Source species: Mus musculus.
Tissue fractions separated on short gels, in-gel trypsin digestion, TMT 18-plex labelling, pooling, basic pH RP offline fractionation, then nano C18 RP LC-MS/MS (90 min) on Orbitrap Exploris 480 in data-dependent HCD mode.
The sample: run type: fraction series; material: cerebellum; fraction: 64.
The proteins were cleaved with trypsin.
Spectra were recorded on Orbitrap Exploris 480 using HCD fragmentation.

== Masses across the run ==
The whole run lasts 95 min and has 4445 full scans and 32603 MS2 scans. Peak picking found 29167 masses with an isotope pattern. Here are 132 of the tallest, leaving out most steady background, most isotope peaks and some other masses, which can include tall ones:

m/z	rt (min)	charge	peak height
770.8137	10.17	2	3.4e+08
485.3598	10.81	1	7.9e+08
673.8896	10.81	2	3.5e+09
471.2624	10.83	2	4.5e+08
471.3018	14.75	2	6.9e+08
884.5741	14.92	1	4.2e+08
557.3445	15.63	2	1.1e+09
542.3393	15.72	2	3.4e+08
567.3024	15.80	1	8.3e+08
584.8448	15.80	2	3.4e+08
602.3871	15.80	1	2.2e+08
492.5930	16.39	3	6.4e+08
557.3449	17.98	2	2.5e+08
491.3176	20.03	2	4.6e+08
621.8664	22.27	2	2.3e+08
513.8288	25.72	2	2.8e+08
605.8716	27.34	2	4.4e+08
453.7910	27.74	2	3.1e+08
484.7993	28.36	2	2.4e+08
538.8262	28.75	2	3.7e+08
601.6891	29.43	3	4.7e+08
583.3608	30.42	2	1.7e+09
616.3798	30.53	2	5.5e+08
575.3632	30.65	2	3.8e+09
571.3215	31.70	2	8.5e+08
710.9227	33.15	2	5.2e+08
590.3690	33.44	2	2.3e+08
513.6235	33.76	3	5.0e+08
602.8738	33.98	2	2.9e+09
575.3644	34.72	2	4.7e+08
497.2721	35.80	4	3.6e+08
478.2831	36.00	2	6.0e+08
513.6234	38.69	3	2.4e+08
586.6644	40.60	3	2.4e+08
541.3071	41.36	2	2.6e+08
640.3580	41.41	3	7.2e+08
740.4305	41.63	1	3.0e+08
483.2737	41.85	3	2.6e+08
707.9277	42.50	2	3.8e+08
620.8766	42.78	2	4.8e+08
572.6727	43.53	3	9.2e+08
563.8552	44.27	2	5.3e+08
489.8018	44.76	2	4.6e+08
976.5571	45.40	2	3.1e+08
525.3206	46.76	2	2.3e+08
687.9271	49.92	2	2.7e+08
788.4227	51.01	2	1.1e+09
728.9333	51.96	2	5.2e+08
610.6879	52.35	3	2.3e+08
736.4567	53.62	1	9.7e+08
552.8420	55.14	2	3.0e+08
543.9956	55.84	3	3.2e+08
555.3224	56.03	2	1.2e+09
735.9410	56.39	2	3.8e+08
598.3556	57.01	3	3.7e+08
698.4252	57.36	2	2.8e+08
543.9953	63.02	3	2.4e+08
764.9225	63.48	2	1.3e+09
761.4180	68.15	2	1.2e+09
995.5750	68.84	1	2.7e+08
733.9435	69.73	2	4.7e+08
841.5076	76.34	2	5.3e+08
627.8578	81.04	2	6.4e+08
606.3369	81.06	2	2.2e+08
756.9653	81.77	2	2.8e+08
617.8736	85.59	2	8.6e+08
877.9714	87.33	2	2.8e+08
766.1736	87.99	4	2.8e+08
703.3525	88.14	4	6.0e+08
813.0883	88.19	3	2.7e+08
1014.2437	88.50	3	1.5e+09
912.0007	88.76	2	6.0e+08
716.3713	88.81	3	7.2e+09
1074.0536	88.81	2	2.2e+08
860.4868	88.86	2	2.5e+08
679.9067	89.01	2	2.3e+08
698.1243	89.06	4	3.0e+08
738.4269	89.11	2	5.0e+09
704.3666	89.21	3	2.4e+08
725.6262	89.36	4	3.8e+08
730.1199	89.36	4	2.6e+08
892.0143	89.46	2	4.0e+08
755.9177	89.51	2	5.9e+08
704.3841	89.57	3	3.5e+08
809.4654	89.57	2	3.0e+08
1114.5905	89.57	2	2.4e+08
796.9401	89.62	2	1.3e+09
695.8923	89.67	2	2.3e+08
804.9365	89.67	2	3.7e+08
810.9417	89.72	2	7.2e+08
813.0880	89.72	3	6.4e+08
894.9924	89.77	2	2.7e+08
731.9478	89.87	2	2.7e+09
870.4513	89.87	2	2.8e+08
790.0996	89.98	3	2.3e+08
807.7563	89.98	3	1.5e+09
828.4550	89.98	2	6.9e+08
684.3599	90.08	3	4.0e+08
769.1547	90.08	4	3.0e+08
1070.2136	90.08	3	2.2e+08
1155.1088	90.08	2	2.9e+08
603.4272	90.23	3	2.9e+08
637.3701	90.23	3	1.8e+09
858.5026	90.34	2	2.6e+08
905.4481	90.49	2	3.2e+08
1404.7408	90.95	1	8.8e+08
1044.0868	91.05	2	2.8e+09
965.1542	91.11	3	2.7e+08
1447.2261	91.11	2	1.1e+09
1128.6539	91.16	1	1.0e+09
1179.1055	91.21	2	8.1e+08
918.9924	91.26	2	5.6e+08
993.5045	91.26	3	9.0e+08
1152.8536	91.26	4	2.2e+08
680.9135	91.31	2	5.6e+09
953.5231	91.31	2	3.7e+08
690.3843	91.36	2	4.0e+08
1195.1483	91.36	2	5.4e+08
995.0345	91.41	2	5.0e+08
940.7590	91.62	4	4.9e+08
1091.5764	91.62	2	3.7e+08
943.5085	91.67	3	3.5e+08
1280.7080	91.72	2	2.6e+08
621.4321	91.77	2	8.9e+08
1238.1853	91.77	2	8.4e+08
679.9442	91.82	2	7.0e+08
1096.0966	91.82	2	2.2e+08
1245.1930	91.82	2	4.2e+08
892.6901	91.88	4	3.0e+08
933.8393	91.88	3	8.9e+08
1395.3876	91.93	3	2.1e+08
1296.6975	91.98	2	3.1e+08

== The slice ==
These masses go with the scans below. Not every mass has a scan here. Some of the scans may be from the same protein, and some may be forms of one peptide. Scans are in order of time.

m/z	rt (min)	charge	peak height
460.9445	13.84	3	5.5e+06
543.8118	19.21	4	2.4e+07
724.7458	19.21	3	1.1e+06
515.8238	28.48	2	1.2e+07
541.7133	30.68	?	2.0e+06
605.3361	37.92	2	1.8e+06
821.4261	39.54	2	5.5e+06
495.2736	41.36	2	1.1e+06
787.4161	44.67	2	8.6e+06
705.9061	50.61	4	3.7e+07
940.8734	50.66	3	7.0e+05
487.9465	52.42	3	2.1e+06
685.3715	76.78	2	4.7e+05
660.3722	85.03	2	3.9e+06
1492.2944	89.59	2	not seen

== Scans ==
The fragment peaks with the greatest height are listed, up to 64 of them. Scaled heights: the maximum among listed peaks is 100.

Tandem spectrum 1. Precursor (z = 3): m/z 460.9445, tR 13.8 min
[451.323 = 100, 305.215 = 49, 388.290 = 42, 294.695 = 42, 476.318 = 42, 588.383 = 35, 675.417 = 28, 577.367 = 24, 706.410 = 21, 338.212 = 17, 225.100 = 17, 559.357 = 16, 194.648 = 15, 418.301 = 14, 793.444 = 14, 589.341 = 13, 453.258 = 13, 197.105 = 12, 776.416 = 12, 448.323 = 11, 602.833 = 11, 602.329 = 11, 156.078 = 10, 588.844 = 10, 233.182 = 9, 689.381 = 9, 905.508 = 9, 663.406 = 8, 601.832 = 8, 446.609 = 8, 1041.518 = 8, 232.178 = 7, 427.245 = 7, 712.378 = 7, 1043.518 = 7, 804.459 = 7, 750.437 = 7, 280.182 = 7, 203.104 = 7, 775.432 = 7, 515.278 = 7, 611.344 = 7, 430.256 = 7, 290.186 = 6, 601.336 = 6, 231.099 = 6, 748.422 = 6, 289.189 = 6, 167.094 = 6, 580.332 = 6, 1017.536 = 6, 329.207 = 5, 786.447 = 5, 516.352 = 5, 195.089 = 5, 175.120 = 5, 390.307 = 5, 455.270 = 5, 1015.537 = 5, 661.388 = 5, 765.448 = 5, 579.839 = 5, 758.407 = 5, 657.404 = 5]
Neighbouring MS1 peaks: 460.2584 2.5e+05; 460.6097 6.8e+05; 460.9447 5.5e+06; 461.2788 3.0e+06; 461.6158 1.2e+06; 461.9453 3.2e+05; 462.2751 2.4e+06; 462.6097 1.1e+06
Matches:
#1 [+304.2071]-SLSNSK[+304.2071]H, probability 55%
Fragment annotation:
[451.323 = 100 "unassigned", 305.215 = 49 "cleaved tag", 388.290 = 42 "unassigned", 294.695 = 42 "y2(2+)", 476.318 = 42 "unassigned", 588.383 = 35 "y2", 675.417 = 28 "y3", 577.367 = 24 "unassigned", 706.410 = 21 "b4", 338.212 = 17 "y3(2+)", 225.100 = 17 "unassigned", 559.357 = 16 "unassigned", 194.648 = 15 "unassigned", 418.301 = 14 "unassigned", 793.444 = 14 "b5", 589.341 = 13 "unassigned", 453.258 = 13 "unassigned", 197.105 = 12 "unassigned", 776.416 = 12 "b5-17", 448.323 = 11 "unassigned", 602.833 = 11 "unassigned", 602.329 = 11 "unassigned", 156.078 = 10 "y1", 588.844 = 10 "unassigned", 233.182 = 9 "unassigned", 689.381 = 9 "b4-17", 905.508 = 9 "unassigned", 663.406 = 8 "unassigned", 601.832 = 8 "unassigned", 446.609 = 8 "unassigned", 1041.518 = 8 "unassigned", 232.178 = 7 "unassigned", 427.245 = 7 "unassigned", 712.378 = 7 "unassigned", 1043.518 = 7 "unassigned", 804.459 = 7 "unassigned", 750.437 = 7 "unassigned", 280.182 = 7 "unassigned", 203.104 = 7 "unassigned", 775.432 = 7 "b5-18", 515.278 = 7 "unassigned", 611.344 = 7 "unassigned", 430.256 = 7 "unassigned", 290.186 = 6 "unassigned", 601.336 = 6 "unassigned", 231.099 = 6 "unassigned", 748.422 = 6 "unassigned", 289.189 = 6 "unassigned", 167.094 = 6 "unassigned", 580.332 = 6 "unassigned", 1017.536 = 6 "unassigned", 329.207 = 5 "y3-18(2+)", 786.447 = 5 "unassigned", 516.352 = 5 "unassigned", 195.089 = 5 "unassigned", 175.120 = 5 "unassigned", 390.307 = 5 "unassigned", 455.270 = 5 "precursor-17(3+)", 1015.537 = 5 "unassigned", 661.388 = 5 "unassigned", 765.448 = 5 "a5", 579.839 = 5 "unassigned", 758.407 = 5 "unassigned", 657.404 = 5 "y3-18"]

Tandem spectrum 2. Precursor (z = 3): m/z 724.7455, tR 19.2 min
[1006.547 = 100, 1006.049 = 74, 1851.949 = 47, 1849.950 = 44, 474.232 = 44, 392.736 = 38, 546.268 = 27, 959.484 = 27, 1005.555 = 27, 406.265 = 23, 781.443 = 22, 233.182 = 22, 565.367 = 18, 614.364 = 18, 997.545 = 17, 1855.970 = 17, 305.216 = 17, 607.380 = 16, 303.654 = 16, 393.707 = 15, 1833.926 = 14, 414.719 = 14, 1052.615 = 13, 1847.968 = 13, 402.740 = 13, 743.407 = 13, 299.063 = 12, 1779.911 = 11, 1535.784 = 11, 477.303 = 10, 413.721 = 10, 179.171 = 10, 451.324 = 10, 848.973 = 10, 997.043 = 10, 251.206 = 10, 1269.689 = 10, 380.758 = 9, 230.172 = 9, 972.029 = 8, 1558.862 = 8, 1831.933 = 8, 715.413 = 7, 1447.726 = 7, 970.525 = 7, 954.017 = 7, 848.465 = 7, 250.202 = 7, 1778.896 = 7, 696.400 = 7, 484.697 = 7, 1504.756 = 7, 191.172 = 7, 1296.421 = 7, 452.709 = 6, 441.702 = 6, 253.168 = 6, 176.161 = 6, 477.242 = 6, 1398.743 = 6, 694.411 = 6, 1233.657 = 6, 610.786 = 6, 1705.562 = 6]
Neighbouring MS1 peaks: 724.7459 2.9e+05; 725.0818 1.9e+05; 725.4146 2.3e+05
Matches:
#1 [+304.2071]-TAHETDK[+304.2071]SEGGK[+304.2071], probability 99%
Fragment annotation:
[1006.547 = 100 "unassigned", 1006.049 = 74 "unassigned", 1851.949 = 47 "unassigned", 1849.950 = 44 "unassigned", 474.232 = 44 "unassigned", 392.736 = 38 "unassigned", 546.268 = 27 "unassigned", 959.484 = 27 "b6", 1005.555 = 27 "unassigned", 406.265 = 23 "b1", 781.443 = 22 "y5", 233.182 = 22 "unassigned", 565.367 = 18 "y3", 614.364 = 18 "b3", 997.545 = 17 "unassigned", 1855.970 = 17 "unassigned", 305.216 = 17 "cleaved tag", 607.380 = 16 "y6(2+)", 303.654 = 16 "unassigned", 393.707 = 15 "unassigned", 1833.926 = 14 "unassigned", 414.719 = 14 "unassigned", 1052.615 = 13 "unassigned", 1847.968 = 13 "unassigned", 402.740 = 13 "unassigned", 743.407 = 13 "b4", 299.063 = 12 "unassigned", 1779.911 = 11 "unassigned", 1535.784 = 11 "unassigned", 477.303 = 10 "b2", 413.721 = 10 "b5-18(2+)", 179.171 = 10 "unassigned", 451.324 = 10 "y1", 848.973 = 10 "y10(2+) 13C", 997.043 = 10 "unassigned", 251.206 = 10 "unassigned", 1269.689 = 10 "unassigned", 380.758 = 9 "unassigned", 230.172 = 9 "unassigned", 972.029 = 8 "unassigned", 1558.862 = 8 "y9", 1831.933 = 8 "unassigned", 715.413 = 7 "y8(2+)", 1447.726 = 7 "unassigned", 970.525 = 7 "unassigned", 954.017 = 7 "unassigned", 848.465 = 7 "y10(2+)", 250.202 = 7 "unassigned", 1778.896 = 7 "unassigned", 696.400 = 7 "b7(2+)", 484.697 = 7 "unassigned", 1504.756 = 7 "unassigned", 191.172 = 7 "unassigned", 1296.421 = 7 "unassigned", 452.709 = 6 "unassigned", 441.702 = 6 "unassigned", 253.168 = 6 "unassigned", 176.161 = 6 "unassigned", 477.242 = 6 "unassigned", 1398.743 = 6 "unassigned", 694.411 = 6 "y4", 1233.657 = 6 "unassigned", 610.786 = 6 "unassigned", 1705.562 = 6 "unassigned"]

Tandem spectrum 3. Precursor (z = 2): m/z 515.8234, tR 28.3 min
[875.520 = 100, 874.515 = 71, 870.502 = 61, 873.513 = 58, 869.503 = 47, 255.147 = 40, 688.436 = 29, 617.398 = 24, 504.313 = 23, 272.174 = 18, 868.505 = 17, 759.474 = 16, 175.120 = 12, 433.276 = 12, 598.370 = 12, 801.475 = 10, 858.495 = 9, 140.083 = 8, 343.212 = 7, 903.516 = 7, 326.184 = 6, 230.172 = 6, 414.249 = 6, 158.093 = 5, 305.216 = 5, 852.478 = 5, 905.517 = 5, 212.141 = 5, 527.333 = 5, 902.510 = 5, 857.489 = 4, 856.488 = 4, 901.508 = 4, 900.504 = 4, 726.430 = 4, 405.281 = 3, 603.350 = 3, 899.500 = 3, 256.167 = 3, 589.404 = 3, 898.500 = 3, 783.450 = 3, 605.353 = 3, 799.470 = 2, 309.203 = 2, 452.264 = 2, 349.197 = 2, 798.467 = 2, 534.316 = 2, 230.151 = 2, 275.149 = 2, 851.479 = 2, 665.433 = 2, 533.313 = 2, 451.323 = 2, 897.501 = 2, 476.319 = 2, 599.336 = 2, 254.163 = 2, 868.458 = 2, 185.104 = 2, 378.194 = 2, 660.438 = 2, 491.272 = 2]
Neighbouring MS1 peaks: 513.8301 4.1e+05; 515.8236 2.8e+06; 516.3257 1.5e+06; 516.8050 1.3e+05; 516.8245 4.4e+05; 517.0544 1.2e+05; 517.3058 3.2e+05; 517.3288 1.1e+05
Matches:
#1 [+304.2071]-QALAAPR, probability 99%
Fragment annotation:
[875.520 = 100 "unassigned", 874.515 = 71 "unassigned", 870.502 = 61 "unassigned", 873.513 = 58 "unassigned", 869.503 = 47 "unassigned", 255.147 = 40 "y2-17", 688.436 = 29 "b4", 617.398 = 24 "b3", 504.313 = 23 "b2", 272.174 = 18 "y2", 868.505 = 17 "unassigned", 759.474 = 16 "b5", 175.120 = 12 "y1", 433.276 = 12 "b1", 598.370 = 12 "y6", 801.475 = 10 "unassigned", 858.495 = 9 "unassigned", 140.083 = 8 "unassigned", 343.212 = 7 "y3", 903.516 = 7 "unassigned", 326.184 = 6 "y3-17", 230.172 = 6 "unassigned", 414.249 = 6 "y4", 158.093 = 5 "y1-17", 305.216 = 5 "cleaved tag", 852.478 = 5 "unassigned", 905.517 = 5 "unassigned", 212.141 = 5 "unassigned", 527.333 = 5 "y5", 902.510 = 5 "unassigned", 857.489 = 4 "unassigned", 856.488 = 4 "unassigned", 901.508 = 4 "unassigned", 900.504 = 4 "unassigned", 726.430 = 4 "unassigned", 405.281 = 3 "a1", 603.350 = 3 "unassigned", 899.500 = 3 "unassigned", 256.167 = 3 "ALA internal", 589.404 = 3 "a3", 898.500 = 3 "unassigned", 783.450 = 3 "unassigned", 605.353 = 3 "unassigned", 799.470 = 2 "unassigned", 309.203 = 2 "unassigned", 452.264 = 2 "unassigned", 349.197 = 2 "unassigned", 798.467 = 2 "unassigned", 534.316 = 2 "unassigned", 230.151 = 2 "unassigned", 275.149 = 2 "unassigned", 851.479 = 2 "unassigned", 665.433 = 2 "unassigned", 533.313 = 2 "unassigned", 451.323 = 2 "unassigned", 897.501 = 2 "unassigned", 476.319 = 2 "a2", 599.336 = 2 "unassigned", 254.163 = 2 "y2-18", 868.458 = 2 "unassigned", 185.104 = 2 "unassigned", 378.194 = 2 "unassigned", 660.438 = 2 "a4", 491.272 = 2 "unassigned"]

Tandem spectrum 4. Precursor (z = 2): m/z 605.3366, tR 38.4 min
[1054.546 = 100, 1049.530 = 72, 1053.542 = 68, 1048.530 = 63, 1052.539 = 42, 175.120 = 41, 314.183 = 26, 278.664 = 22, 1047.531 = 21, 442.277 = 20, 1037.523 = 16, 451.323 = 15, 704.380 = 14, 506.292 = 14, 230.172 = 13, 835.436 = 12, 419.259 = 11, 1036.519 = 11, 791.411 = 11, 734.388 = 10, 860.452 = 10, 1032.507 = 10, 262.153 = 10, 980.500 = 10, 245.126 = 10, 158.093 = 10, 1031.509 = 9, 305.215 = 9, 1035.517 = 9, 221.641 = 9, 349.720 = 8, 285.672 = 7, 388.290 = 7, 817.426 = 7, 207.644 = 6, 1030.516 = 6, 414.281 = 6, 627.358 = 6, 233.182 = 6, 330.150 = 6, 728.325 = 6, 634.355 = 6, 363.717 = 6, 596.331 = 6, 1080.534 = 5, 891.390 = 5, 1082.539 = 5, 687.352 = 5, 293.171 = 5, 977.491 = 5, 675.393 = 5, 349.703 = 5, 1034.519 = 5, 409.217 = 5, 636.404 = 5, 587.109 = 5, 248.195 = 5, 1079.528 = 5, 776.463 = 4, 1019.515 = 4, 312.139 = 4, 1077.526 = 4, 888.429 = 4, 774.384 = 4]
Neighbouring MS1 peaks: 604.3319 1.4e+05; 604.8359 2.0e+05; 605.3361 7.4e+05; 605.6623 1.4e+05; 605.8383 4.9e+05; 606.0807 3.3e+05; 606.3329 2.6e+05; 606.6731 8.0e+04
Matches:
#1 [+304.2071]-NSPMTISR, probability 99%
Fragment annotation:
[1054.546 = 100 "unassigned", 1049.530 = 72 "unassigned", 1053.542 = 68 "unassigned", 1048.530 = 63 "unassigned", 1052.539 = 42 "unassigned", 175.120 = 41 "y1", 314.183 = 26 "unassigned", 278.664 = 22 "unassigned", 1047.531 = 21 "unassigned", 442.277 = 20 "unassigned", 1037.523 = 16 "unassigned", 451.323 = 15 "unassigned", 704.380 = 14 "y6", 506.292 = 14 "b2", 230.172 = 13 "unassigned", 835.436 = 12 "b5", 419.259 = 11 "b1", 1036.519 = 11 "unassigned", 791.411 = 11 "y7", 734.388 = 10 "b4", 860.452 = 10 "unassigned", 1032.507 = 10 "unassigned", 262.153 = 10 "y2", 980.500 = 10 "unassigned", 245.126 = 10 "y2-17", 158.093 = 10 "y1-17", 1031.509 = 9 "unassigned", 305.215 = 9 "cleaved tag", 1035.517 = 9 "unassigned", 221.641 = 9 "unassigned", 349.720 = 8 "unassigned", 285.672 = 7 "unassigned", 388.290 = 7 "unassigned", 817.426 = 7 "b5-18", 207.644 = 6 "unassigned", 1030.516 = 6 "unassigned", 414.281 = 6 "unassigned", 627.358 = 6 "unassigned", 233.182 = 6 "unassigned", 330.150 = 6 "unassigned", 728.325 = 6 "unassigned", 634.355 = 6 "unassigned", 363.717 = 6 "unassigned", 596.331 = 6 "precursor-18(2+)", 1080.534 = 5 "unassigned", 891.390 = 5 "unassigned", 1082.539 = 5 "unassigned", 687.352 = 5 "y6-17", 293.171 = 5 "unassigned", 977.491 = 5 "unassigned", 675.393 = 5 "unassigned", 349.703 = 5 "unassigned", 1034.519 = 5 "unassigned", 409.217 = 5 "unassigned", 636.404 = 5 "unassigned", 587.109 = 5 "unassigned", 248.195 = 5 "unassigned", 1079.528 = 5 "unassigned", 776.463 = 4 "unassigned", 1019.515 = 4 "unassigned", 312.139 = 4 "unassigned", 1077.526 = 4 "unassigned", 888.429 = 4 "unassigned", 774.384 = 4 "y7-17"]

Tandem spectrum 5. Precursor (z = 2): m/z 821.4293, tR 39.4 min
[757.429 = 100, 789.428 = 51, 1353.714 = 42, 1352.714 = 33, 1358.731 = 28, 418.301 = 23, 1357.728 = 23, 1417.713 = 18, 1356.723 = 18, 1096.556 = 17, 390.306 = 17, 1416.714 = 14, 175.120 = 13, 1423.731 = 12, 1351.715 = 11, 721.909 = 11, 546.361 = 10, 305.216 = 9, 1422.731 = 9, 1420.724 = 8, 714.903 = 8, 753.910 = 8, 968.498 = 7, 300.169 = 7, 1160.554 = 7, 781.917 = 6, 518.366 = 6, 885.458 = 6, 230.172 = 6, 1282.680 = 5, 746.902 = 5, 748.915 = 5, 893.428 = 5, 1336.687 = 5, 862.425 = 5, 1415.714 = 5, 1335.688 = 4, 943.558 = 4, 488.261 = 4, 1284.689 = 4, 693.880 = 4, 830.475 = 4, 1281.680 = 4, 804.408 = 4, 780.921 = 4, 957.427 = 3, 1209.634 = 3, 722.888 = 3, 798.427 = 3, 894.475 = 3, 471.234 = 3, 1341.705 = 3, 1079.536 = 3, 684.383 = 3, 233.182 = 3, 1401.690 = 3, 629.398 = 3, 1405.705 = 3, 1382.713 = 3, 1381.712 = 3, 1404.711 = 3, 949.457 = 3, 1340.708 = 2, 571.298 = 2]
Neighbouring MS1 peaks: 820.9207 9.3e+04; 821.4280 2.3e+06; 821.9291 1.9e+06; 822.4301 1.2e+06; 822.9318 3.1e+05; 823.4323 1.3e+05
Matches:
#1 [+304.2071]-IQM[+15.9949]SNLM[+15.9949]NQAR, probability 90%
Fragment annotation:
[757.429 = 100 "unassigned", 789.428 = 51 "precursor-64(2+)", 1353.714 = 42 "unassigned", 1352.714 = 33 "unassigned", 1358.731 = 28 "unassigned", 418.301 = 23 "b1", 1357.728 = 23 "unassigned", 1417.713 = 18 "unassigned", 1356.723 = 18 "unassigned", 1096.556 = 17 "unassigned", 390.306 = 17 "a1", 1416.714 = 14 "unassigned", 175.120 = 13 "y1", 1423.731 = 12 "unassigned", 1351.715 = 11 "unassigned", 721.909 = 11 "unassigned", 546.361 = 10 "b2", 305.216 = 9 "cleaved tag", 1422.731 = 9 "unassigned", 1420.724 = 8 "unassigned", 714.903 = 8 "unassigned", 753.910 = 8 "unassigned", 968.498 = 7 "unassigned", 300.169 = 7 "unassigned", 1160.554 = 7 "y10-64", 781.917 = 6 "unassigned", 518.366 = 6 "a2", 885.458 = 6 "y8-64", 230.172 = 6 "unassigned", 1282.680 = 5 "unassigned", 746.902 = 5 "unassigned", 748.915 = 5 "unassigned", 893.428 = 5 "unassigned", 1336.687 = 5 "unassigned", 862.425 = 5 "y7", 1415.714 = 5 "unassigned", 1335.688 = 4 "unassigned", 943.558 = 4 "b6-64", 488.261 = 4 "y4", 1284.689 = 4 "unassigned", 693.880 = 4 "unassigned", 830.475 = 4 "b5-64", 1281.680 = 4 "unassigned", 804.408 = 4 "unassigned", 780.921 = 4 "unassigned", 957.427 = 3 "unassigned", 1209.634 = 3 "unassigned", 722.888 = 3 "unassigned", 798.427 = 3 "y7-64", 894.475 = 3 "b5", 471.234 = 3 "y4-17", 1341.705 = 3 "unassigned", 1079.536 = 3 "unassigned", 684.383 = 3 "y6-64", 233.182 = 3 "unassigned", 1401.690 = 3 "unassigned", 629.398 = 3 "b3-64", 1405.705 = 3 "unassigned", 1382.713 = 3 "unassigned", 1381.712 = 3 "unassigned", 1404.711 = 3 "unassigned", 949.457 = 3 "y8", 1340.708 = 2 "unassigned", 571.298 = 2 "y5-64"]

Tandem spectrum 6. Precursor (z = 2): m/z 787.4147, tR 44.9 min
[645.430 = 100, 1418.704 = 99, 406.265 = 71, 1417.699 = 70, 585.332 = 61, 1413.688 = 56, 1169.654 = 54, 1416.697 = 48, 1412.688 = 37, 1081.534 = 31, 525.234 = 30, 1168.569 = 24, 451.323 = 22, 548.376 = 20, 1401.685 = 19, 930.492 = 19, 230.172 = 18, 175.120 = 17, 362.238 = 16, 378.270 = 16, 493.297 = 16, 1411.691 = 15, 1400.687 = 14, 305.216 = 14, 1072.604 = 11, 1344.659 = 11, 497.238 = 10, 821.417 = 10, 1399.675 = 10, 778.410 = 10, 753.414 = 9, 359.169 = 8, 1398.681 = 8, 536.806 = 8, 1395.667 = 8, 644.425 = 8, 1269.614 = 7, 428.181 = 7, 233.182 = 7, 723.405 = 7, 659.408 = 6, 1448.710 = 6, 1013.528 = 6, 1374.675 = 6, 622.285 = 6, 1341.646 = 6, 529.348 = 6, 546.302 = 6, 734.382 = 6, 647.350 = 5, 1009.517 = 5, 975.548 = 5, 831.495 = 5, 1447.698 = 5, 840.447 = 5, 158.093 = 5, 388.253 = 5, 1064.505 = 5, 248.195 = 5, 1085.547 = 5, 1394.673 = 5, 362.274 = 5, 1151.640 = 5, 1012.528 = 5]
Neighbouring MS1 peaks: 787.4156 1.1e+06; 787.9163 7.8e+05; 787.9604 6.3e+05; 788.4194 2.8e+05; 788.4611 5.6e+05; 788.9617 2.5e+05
Matches:
#1 [+304.2071]-TSPYSSTGLGGSR, probability 99%
Fragment annotation:
[645.430 = 100 "unassigned", 1418.704 = 99 "unassigned", 406.265 = 71 "b1", 1417.699 = 70 "unassigned", 585.332 = 61 "unassigned", 1413.688 = 56 "unassigned", 1169.654 = 54 "unassigned", 1416.697 = 48 "unassigned", 1412.688 = 37 "unassigned", 1081.534 = 31 "y11", 525.234 = 30 "unassigned", 1168.569 = 24 "y12", 451.323 = 22 "unassigned", 548.376 = 20 "unassigned", 1401.685 = 19 "unassigned", 930.492 = 19 "unassigned", 230.172 = 18 "unassigned", 175.120 = 17 "y1", 362.238 = 16 "unassigned", 378.270 = 16 "a1", 493.297 = 16 "b2", 1411.691 = 15 "unassigned", 1400.687 = 14 "unassigned", 305.216 = 14 "cleaved tag", 1072.604 = 11 "unassigned", 1344.659 = 11 "unassigned", 497.238 = 10 "unassigned", 821.417 = 10 "y9", 1399.675 = 10 "unassigned", 778.410 = 10 "precursor-18(2+)", 753.414 = 9 "b4", 359.169 = 8 "y4-17", 1398.681 = 8 "unassigned", 536.806 = 8 "unassigned", 1395.667 = 8 "unassigned", 644.425 = 8 "unassigned", 1269.614 = 7 "unassigned", 428.181 = 7 "unassigned", 233.182 = 7 "unassigned", 723.405 = 7 "unassigned", 659.408 = 6 "unassigned", 1448.710 = 6 "unassigned", 1013.528 = 6 "unassigned", 1374.675 = 6 "unassigned", 622.285 = 6 "unassigned", 1341.646 = 6 "unassigned", 529.348 = 6 "unassigned", 546.302 = 6 "y6", 734.382 = 6 "y8", 647.350 = 5 "y7", 1009.517 = 5 "unassigned", 975.548 = 5 "unassigned", 831.495 = 5 "unassigned", 1447.698 = 5 "unassigned", 840.447 = 5 "b5", 158.093 = 5 "y1-17", 388.253 = 5 "unassigned", 1064.505 = 5 "y11-17", 248.195 = 5 "unassigned", 1085.547 = 5 "b8", 1394.673 = 5 "unassigned", 362.274 = 5 "unassigned", 1151.640 = 5 "unassigned", 1012.528 = 5 "unassigned"]
Apparently also in the isolation window: [+304.2071]-TPPGSGEPPK[+304.2071], 2+, precursor 787.96. Ions: y1 451.32, y2 548.38, y3 645.43, y5 831.50, b7 930.49, y7 975.55, y8 1072.60, y9 1169.65

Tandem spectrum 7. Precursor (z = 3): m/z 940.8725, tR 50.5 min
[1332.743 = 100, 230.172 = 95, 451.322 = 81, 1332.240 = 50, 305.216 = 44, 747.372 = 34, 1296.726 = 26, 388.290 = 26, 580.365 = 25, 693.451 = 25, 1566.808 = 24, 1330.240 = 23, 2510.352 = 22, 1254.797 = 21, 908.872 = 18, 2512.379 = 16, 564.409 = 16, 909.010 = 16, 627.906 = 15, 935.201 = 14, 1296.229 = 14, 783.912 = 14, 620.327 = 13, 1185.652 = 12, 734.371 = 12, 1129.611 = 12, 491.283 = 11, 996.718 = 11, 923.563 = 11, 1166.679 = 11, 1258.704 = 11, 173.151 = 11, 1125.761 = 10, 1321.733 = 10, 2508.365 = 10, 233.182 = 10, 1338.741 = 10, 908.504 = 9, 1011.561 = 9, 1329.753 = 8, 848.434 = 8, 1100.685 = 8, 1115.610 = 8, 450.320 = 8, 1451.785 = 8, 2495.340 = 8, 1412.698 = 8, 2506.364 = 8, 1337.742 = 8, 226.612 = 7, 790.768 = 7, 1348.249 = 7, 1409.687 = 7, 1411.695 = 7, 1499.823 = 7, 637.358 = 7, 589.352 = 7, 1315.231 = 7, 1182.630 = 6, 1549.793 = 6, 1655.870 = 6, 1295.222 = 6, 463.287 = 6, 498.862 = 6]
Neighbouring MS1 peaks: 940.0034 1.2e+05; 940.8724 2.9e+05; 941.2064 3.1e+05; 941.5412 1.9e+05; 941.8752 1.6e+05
Matches:
#1 [+304.2071]-GEENK[+304.2071]GNNDEEK[+304.2071]LK[+304.2071], probability 99%
Fragment annotation:
[1332.743 = 100 "unassigned", 230.172 = 95 "unassigned", 451.322 = 81 "y1", 1332.240 = 50 "unassigned", 305.216 = 44 "cleaved tag", 747.372 = 34 "unassigned", 1296.726 = 26 "unassigned", 388.290 = 26 "unassigned", 580.365 = 25 "unassigned", 693.451 = 25 "unassigned", 1566.808 = 24 "b9", 1330.240 = 23 "unassigned", 2510.352 = 22 "unassigned", 1254.797 = 21 "y5", 908.872 = 18 "unassigned", 2512.379 = 16 "unassigned", 564.409 = 16 "y2", 909.010 = 16 "unassigned", 627.906 = 15 "y5(2+)", 935.201 = 14 "precursor-17(3+)", 1296.229 = 14 "unassigned", 783.912 = 14 "b9(2+)", 620.327 = 13 "b3", 1185.652 = 12 "b13(2+)", 734.371 = 12 "b4", 1129.611 = 12 "unassigned", 491.283 = 11 "b2", 996.718 = 11 "y3", 923.563 = 11 "unassigned", 1166.679 = 11 "b5", 1258.704 = 11 "unassigned", 173.151 = 11 "unassigned", 1125.761 = 10 "y4", 1321.733 = 10 "unassigned", 2508.365 = 10 "unassigned", 233.182 = 10 "unassigned", 1338.741 = 10 "b7 13C", 908.504 = 9 "unassigned", 1011.561 = 9 "unassigned", 1329.753 = 8 "unassigned", 848.434 = 8 "b10(2+)", 1100.685 = 8 "unassigned", 1115.610 = 8 "unassigned", 450.320 = 8 "unassigned", 1451.785 = 8 "b8", 2495.340 = 8 "unassigned", 1412.698 = 8 "unassigned", 2506.364 = 8 "unassigned", 1337.742 = 8 "b7", 226.612 = 7 "unassigned", 790.768 = 7 "unassigned", 1348.249 = 7 "unassigned", 1409.687 = 7 "unassigned", 1411.695 = 7 "unassigned", 1499.823 = 7 "unassigned", 637.358 = 7 "unassigned", 589.352 = 7 "unassigned", 1315.231 = 7 "unassigned", 1182.630 = 6 "unassigned", 1549.793 = 6 "b9-17", 1655.870 = 6 "unassigned", 1295.222 = 6 "unassigned", 463.287 = 6 "a2", 498.862 = 6 "y3(2+)"]

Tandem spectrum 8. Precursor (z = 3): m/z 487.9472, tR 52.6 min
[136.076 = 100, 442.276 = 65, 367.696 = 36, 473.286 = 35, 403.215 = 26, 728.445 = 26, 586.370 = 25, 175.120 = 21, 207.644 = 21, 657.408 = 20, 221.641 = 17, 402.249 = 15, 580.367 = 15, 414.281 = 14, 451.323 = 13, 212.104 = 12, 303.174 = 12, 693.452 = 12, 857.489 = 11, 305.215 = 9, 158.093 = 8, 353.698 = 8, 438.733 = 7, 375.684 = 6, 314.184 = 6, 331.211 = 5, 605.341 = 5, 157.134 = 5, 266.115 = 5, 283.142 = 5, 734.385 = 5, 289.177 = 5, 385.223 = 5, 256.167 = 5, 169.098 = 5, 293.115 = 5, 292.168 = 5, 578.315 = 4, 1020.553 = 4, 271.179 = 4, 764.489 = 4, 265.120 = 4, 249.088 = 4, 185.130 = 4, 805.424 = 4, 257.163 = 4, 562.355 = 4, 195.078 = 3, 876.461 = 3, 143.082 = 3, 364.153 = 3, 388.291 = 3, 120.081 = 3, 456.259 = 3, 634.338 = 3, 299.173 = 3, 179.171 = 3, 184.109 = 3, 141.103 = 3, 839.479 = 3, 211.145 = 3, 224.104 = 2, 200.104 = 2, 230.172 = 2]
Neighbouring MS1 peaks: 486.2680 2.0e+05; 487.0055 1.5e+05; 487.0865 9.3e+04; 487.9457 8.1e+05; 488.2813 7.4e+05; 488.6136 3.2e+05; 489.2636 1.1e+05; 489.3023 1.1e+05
Matches:
#1 [+304.2071]-HYEAALAAGVR, probability 99%
Fragment annotation:
[136.076 = 100 "immonium Y", 442.276 = 65 "b1", 367.696 = 36 "b3(2+)", 473.286 = 35 "y5", 403.215 = 26 "b4(2+)", 728.445 = 26 "y8", 586.370 = 25 "y6", 175.120 = 21 "y1", 207.644 = 21 "unassigned", 657.408 = 20 "y7", 221.641 = 17 "b1(2+)", 402.249 = 15 "y4", 580.367 = 15 "unassigned", 414.281 = 14 "a1", 451.323 = 13 "unassigned", 212.104 = 12 "unassigned", 303.174 = 12 "b2(2+)", 693.452 = 12 "unassigned", 857.489 = 11 "y9", 305.215 = 9 "cleaved tag", 158.093 = 8 "y1-17", 353.698 = 8 "unassigned", 438.733 = 7 "b5(2+)", 375.684 = 6 "unassigned", 314.184 = 6 "y3-17", 331.211 = 5 "y3", 605.341 = 5 "b2", 157.134 = 5 "AL-28 internal", 266.115 = 5 "unassigned", 283.142 = 5 "unassigned", 734.385 = 5 "b3", 289.177 = 5 "unassigned", 385.223 = 5 "y4-17", 256.167 = 5 "AAL internal", 169.098 = 5 "unassigned", 293.115 = 5 "YE internal", 292.168 = 5 "unassigned", 578.315 = 4 "unassigned", 1020.553 = 4 "y10", 271.179 = 4 "unassigned", 764.489 = 4 "unassigned", 265.120 = 4 "YE-28 internal", 249.088 = 4 "unassigned", 185.130 = 4 "AL internal", 805.424 = 4 "b4", 257.163 = 4 "y2-17", 562.355 = 4 "unassigned", 195.078 = 3 "unassigned", 876.461 = 3 "b5", 143.082 = 3 "AA internal", 364.153 = 3 "YEA internal", 388.291 = 3 "unassigned", 120.081 = 3 "unassigned", 456.259 = 3 "y5-17", 634.338 = 3 "unassigned", 299.173 = 3 "AAGV internal", 179.171 = 3 "unassigned", 184.109 = 3 "unassigned", 141.103 = 3 "unassigned", 839.479 = 3 "y9-18", 211.145 = 3 "unassigned", 224.104 = 2 "unassigned", 200.104 = 2 "AAG internal", 230.172 = 2 "unassigned"]

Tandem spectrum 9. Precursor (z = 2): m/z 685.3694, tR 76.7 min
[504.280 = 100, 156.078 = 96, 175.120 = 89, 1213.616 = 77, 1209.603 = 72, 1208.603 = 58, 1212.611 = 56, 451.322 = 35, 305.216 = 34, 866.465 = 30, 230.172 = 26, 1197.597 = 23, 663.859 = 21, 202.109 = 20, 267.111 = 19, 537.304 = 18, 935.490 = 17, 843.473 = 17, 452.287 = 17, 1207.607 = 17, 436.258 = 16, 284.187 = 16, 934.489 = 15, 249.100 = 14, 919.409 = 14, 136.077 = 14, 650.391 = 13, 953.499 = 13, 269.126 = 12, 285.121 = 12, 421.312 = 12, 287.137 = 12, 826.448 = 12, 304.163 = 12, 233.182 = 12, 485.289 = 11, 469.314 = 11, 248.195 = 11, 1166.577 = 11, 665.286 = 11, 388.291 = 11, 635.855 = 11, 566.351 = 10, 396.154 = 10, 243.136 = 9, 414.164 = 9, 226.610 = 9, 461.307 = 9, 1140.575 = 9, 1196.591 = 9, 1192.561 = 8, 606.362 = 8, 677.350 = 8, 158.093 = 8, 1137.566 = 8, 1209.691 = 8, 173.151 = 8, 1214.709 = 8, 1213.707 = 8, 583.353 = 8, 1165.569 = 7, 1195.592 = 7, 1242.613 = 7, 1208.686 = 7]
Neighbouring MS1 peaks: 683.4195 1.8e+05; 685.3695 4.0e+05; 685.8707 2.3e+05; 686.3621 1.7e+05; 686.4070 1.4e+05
Matches:
#1 [+304.2071]-MTLTDSIER, probability 90%
Fragment annotation:
[504.280 = 100 "y4", 156.078 = 96 "unassigned", 175.120 = 89 "y1", 1213.616 = 77 "unassigned", 1209.603 = 72 "unassigned", 1208.603 = 58 "unassigned", 1212.611 = 56 "unassigned", 451.322 = 35 "unassigned", 305.216 = 34 "cleaved tag", 866.465 = 30 "b5", 230.172 = 26 "unassigned", 1197.597 = 23 "unassigned", 663.859 = 21 "unassigned", 202.109 = 20 "unassigned", 267.111 = 19 "unassigned", 537.304 = 18 "b2", 935.490 = 17 "b6-18", 843.473 = 17 "unassigned", 452.287 = 17 "unassigned", 1207.607 = 17 "unassigned", 436.258 = 16 "b1", 284.187 = 16 "unassigned", 934.489 = 15 "y8", 249.100 = 14 "unassigned", 919.409 = 14 "unassigned", 136.077 = 14 "unassigned", 650.391 = 13 "b3", 953.499 = 13 "b6", 269.126 = 12 "unassigned", 285.121 = 12 "unassigned", 421.312 = 12 "unassigned", 287.137 = 12 "y2-17", 826.448 = 12 "unassigned", 304.163 = 12 "y2", 233.182 = 12 "unassigned", 485.289 = 11 "unassigned", 469.314 = 11 "unassigned", 248.195 = 11 "unassigned", 1166.577 = 11 "unassigned", 665.286 = 11 "unassigned", 388.291 = 11 "unassigned", 635.855 = 11 "unassigned", 566.351 = 10 "unassigned", 396.154 = 10 "unassigned", 243.136 = 9 "unassigned", 414.164 = 9 "unassigned", 226.610 = 9 "unassigned", 461.307 = 9 "unassigned", 1140.575 = 9 "unassigned", 1196.591 = 9 "unassigned", 1192.561 = 8 "unassigned", 606.362 = 8 "unassigned", 677.350 = 8 "unassigned", 158.093 = 8 "y1-17", 1137.566 = 8 "unassigned", 1209.691 = 8 "unassigned", 173.151 = 8 "unassigned", 1214.709 = 8 "unassigned", 1213.707 = 8 "unassigned", 583.353 = 8 "unassigned", 1165.569 = 7 "unassigned", 1195.592 = 7 "unassigned", 1242.613 = 7 "unassigned", 1208.686 = 7 "unassigned"]

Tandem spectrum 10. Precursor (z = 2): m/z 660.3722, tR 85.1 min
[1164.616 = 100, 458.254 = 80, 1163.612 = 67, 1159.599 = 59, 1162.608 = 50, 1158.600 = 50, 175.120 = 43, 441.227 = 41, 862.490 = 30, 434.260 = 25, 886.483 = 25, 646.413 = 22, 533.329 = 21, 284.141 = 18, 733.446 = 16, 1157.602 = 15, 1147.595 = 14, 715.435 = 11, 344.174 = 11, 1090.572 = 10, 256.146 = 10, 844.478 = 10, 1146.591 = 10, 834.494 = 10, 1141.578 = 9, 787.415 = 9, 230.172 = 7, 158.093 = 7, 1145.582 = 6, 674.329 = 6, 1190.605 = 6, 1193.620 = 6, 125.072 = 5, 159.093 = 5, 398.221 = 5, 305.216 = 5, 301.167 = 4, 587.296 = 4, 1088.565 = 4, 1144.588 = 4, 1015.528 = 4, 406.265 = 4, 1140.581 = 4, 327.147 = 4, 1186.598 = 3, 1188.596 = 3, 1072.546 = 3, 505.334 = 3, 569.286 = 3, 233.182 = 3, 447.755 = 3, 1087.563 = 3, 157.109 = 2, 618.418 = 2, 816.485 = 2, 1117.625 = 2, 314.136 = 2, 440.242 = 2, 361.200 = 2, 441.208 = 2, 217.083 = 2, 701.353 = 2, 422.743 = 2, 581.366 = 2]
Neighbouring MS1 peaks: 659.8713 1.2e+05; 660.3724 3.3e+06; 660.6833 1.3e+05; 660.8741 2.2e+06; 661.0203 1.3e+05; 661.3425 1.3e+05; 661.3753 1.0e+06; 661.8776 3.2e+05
Matches:
#1 [+304.2071]-EVLSEPWR, probability 99%
Fragment annotation:
[1164.616 = 100 "unassigned", 458.254 = 80 "y3", 1163.612 = 67 "unassigned", 1159.599 = 59 "unassigned", 1162.608 = 50 "unassigned", 1158.600 = 50 "unassigned", 175.120 = 43 "y1", 441.227 = 41 "y3-17", 862.490 = 30 "b5", 434.260 = 25 "b1", 886.483 = 25 "y7", 646.413 = 22 "b3", 533.329 = 21 "b2", 284.141 = 18 "PW internal", 733.446 = 16 "b4", 1157.602 = 15 "unassigned", 1147.595 = 14 "unassigned", 715.435 = 11 "b4-18", 344.174 = 11 "y2-17", 1090.572 = 10 "unassigned", 256.146 = 10 "PW-28 internal", 844.478 = 10 "b5-18", 1146.591 = 10 "unassigned", 834.494 = 10 "a5", 1141.578 = 9 "unassigned", 787.415 = 9 "y6", 230.172 = 7 "unassigned", 158.093 = 7 "y1-17", 1145.582 = 6 "unassigned", 674.329 = 6 "y5", 1190.605 = 6 "unassigned", 1193.620 = 6 "unassigned", 125.072 = 5 "unassigned", 159.093 = 5 "immonium W", 398.221 = 5 "unassigned", 305.216 = 5 "cleaved tag", 301.167 = 4 "unassigned", 587.296 = 4 "y4", 1088.565 = 4 "unassigned", 1144.588 = 4 "unassigned", 1015.528 = 4 "unassigned", 406.265 = 4 "a1", 1140.581 = 4 "unassigned", 327.147 = 4 "unassigned", 1186.598 = 3 "unassigned", 1188.596 = 3 "unassigned", 1072.546 = 3 "unassigned", 505.334 = 3 "a2", 569.286 = 3 "y4-18", 233.182 = 3 "unassigned", 447.755 = 3 "unassigned", 1087.563 = 3 "unassigned", 157.109 = 2 "y1-18", 618.418 = 2 "a3", 816.485 = 2 "unassigned", 1117.625 = 2 "unassigned", 314.136 = 2 "SEP internal", 440.242 = 2 "y3-18", 361.200 = 2 "y2", 441.208 = 2 "unassigned", 217.083 = 2 "SE internal", 701.353 = 2 "unassigned", 422.743 = 2 "unassigned", 581.366 = 2 "unassigned"]

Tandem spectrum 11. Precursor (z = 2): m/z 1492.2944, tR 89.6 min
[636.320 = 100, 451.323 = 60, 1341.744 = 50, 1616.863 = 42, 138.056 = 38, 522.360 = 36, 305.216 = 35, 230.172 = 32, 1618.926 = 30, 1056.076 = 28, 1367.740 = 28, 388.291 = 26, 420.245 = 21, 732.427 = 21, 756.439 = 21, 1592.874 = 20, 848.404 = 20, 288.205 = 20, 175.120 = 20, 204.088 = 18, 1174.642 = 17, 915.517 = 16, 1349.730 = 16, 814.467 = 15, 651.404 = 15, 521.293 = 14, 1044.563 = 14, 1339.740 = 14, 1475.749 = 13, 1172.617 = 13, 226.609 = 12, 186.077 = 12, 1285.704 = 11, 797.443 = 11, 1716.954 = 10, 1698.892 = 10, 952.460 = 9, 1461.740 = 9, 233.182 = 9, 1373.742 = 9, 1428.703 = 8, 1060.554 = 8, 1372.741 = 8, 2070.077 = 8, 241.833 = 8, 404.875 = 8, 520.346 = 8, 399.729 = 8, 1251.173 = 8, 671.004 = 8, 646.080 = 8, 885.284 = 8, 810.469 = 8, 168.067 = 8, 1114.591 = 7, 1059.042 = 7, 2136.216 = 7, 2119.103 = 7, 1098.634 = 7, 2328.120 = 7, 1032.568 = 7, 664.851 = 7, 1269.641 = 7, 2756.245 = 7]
Matches:
#1 [+304.2071]-DTDPDSK[+304.2071]PFSLQETYEAK[+304.2071], probability 99%
Fragment annotation:
[636.320 = 100 "b3", 451.323 = 60 "y1", 1341.744 = 50 "unassigned", 1616.863 = 42 "y11", 138.056 = 38 "unassigned", 522.360 = 36 "y2", 305.216 = 35 "cleaved tag", 230.172 = 32 "unassigned", 1618.926 = 30 "unassigned", 1056.076 = 28 "unassigned", 1367.740 = 28 "b7", 388.291 = 26 "unassigned", 420.245 = 21 "b1", 732.427 = 21 "PDSK[+304.2071] internal", 756.439 = 21 "unassigned", 1592.874 = 20 "unassigned", 848.404 = 20 "b5", 288.205 = 20 "unassigned", 175.120 = 20 "unassigned", 204.088 = 18 "unassigned", 1174.642 = 17 "y15(2+)", 915.517 = 16 "y5", 1349.730 = 16 "b7-18", 814.467 = 15 "y4", 651.404 = 15 "y3", 521.293 = 14 "b2", 1044.563 = 14 "y6", 1339.740 = 14 "a7", 1475.749 = 13 "unassigned", 1172.617 = 13 "y7", 226.609 = 12 "unassigned", 186.077 = 12 "unassigned", 1285.704 = 11 "y8", 797.443 = 11 "y4-17", 1716.954 = 10 "unassigned", 1698.892 = 10 "b10", 952.460 = 9 "unassigned", 1461.740 = 9 "unassigned", 233.182 = 9 "unassigned", 1373.742 = 9 "y9 13C", 1428.703 = 8 "unassigned", 1060.554 = 8 "unassigned", 1372.741 = 8 "y9", 2070.077 = 8 "unassigned", 241.833 = 8 "unassigned", 404.875 = 8 "unassigned", 520.346 = 8 "SK[+304.2071] internal", 399.729 = 8 "unassigned", 1251.173 = 8 "unassigned", 671.004 = 8 "unassigned", 646.080 = 8 "unassigned", 885.284 = 8 "unassigned", 810.469 = 8 "unassigned", 168.067 = 8 "unassigned", 1114.591 = 7 "unassigned", 1059.042 = 7 "unassigned", 2136.216 = 7 "y13", 2119.103 = 7 "unassigned", 1098.634 = 7 "unassigned", 2328.120 = 7 "unassigned", 1032.568 = 7 "unassigned", 664.851 = 7 "unassigned", 1269.641 = 7 "unassigned", 2756.245 = 7 "unassigned"]

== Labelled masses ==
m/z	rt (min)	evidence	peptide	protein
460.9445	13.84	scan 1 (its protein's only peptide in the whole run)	[+304.2071]-SLSNSK[+304.2071]H (uncertain)	Cdk14, if the peptide is right (rests on one peptide)
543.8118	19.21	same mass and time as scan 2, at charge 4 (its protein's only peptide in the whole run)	[+304.2071]-TAHETDK[+304.2071]SEGGK[+304.2071]	Cbx1 (rests on one peptide)
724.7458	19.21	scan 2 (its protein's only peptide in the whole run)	[+304.2071]-TAHETDK[+304.2071]SEGGK[+304.2071]	Cbx1 (rests on one peptide)
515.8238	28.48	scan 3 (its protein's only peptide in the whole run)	[+304.2071]-QALAAPR	Vps51 (rests on one peptide)
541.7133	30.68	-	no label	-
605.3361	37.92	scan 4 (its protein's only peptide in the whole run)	[+304.2071]-NSPMTISR	Terf2 (rests on one peptide)
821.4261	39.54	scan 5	[+304.2071]-IQM[+15.9949]SNLM[+15.9949]NQAR	Atp6v1e1
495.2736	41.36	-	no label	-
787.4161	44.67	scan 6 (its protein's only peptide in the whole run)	[+304.2071]-TSPYSSTGLGGSR	Phactr2 (rests on one peptide)
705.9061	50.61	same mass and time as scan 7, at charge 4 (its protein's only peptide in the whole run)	[+304.2071]-GEENK[+304.2071]GNNDEEK[+304.2071]LK[+304.2071]	Itpr1 (rests on one peptide)
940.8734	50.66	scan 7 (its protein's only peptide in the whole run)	[+304.2071]-GEENK[+304.2071]GNNDEEK[+304.2071]LK[+304.2071]	Itpr1 (rests on one peptide)
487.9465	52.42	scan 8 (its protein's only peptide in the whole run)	[+304.2071]-HYEAALAAGVR	Kcnk12 (rests on one peptide)
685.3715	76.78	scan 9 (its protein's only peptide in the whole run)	[+304.2071]-MTLTDSIER	Ifrd1 (rests on one peptide)
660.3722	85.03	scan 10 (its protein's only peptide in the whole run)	[+304.2071]-EVLSEPWR	Cpt1a (rests on one peptide)
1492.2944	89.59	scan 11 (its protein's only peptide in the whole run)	[+304.2071]-DTDPDSK[+304.2071]PFSLQETYEAK[+304.2071]	Septin6 (or a close relative) (rests on one peptide)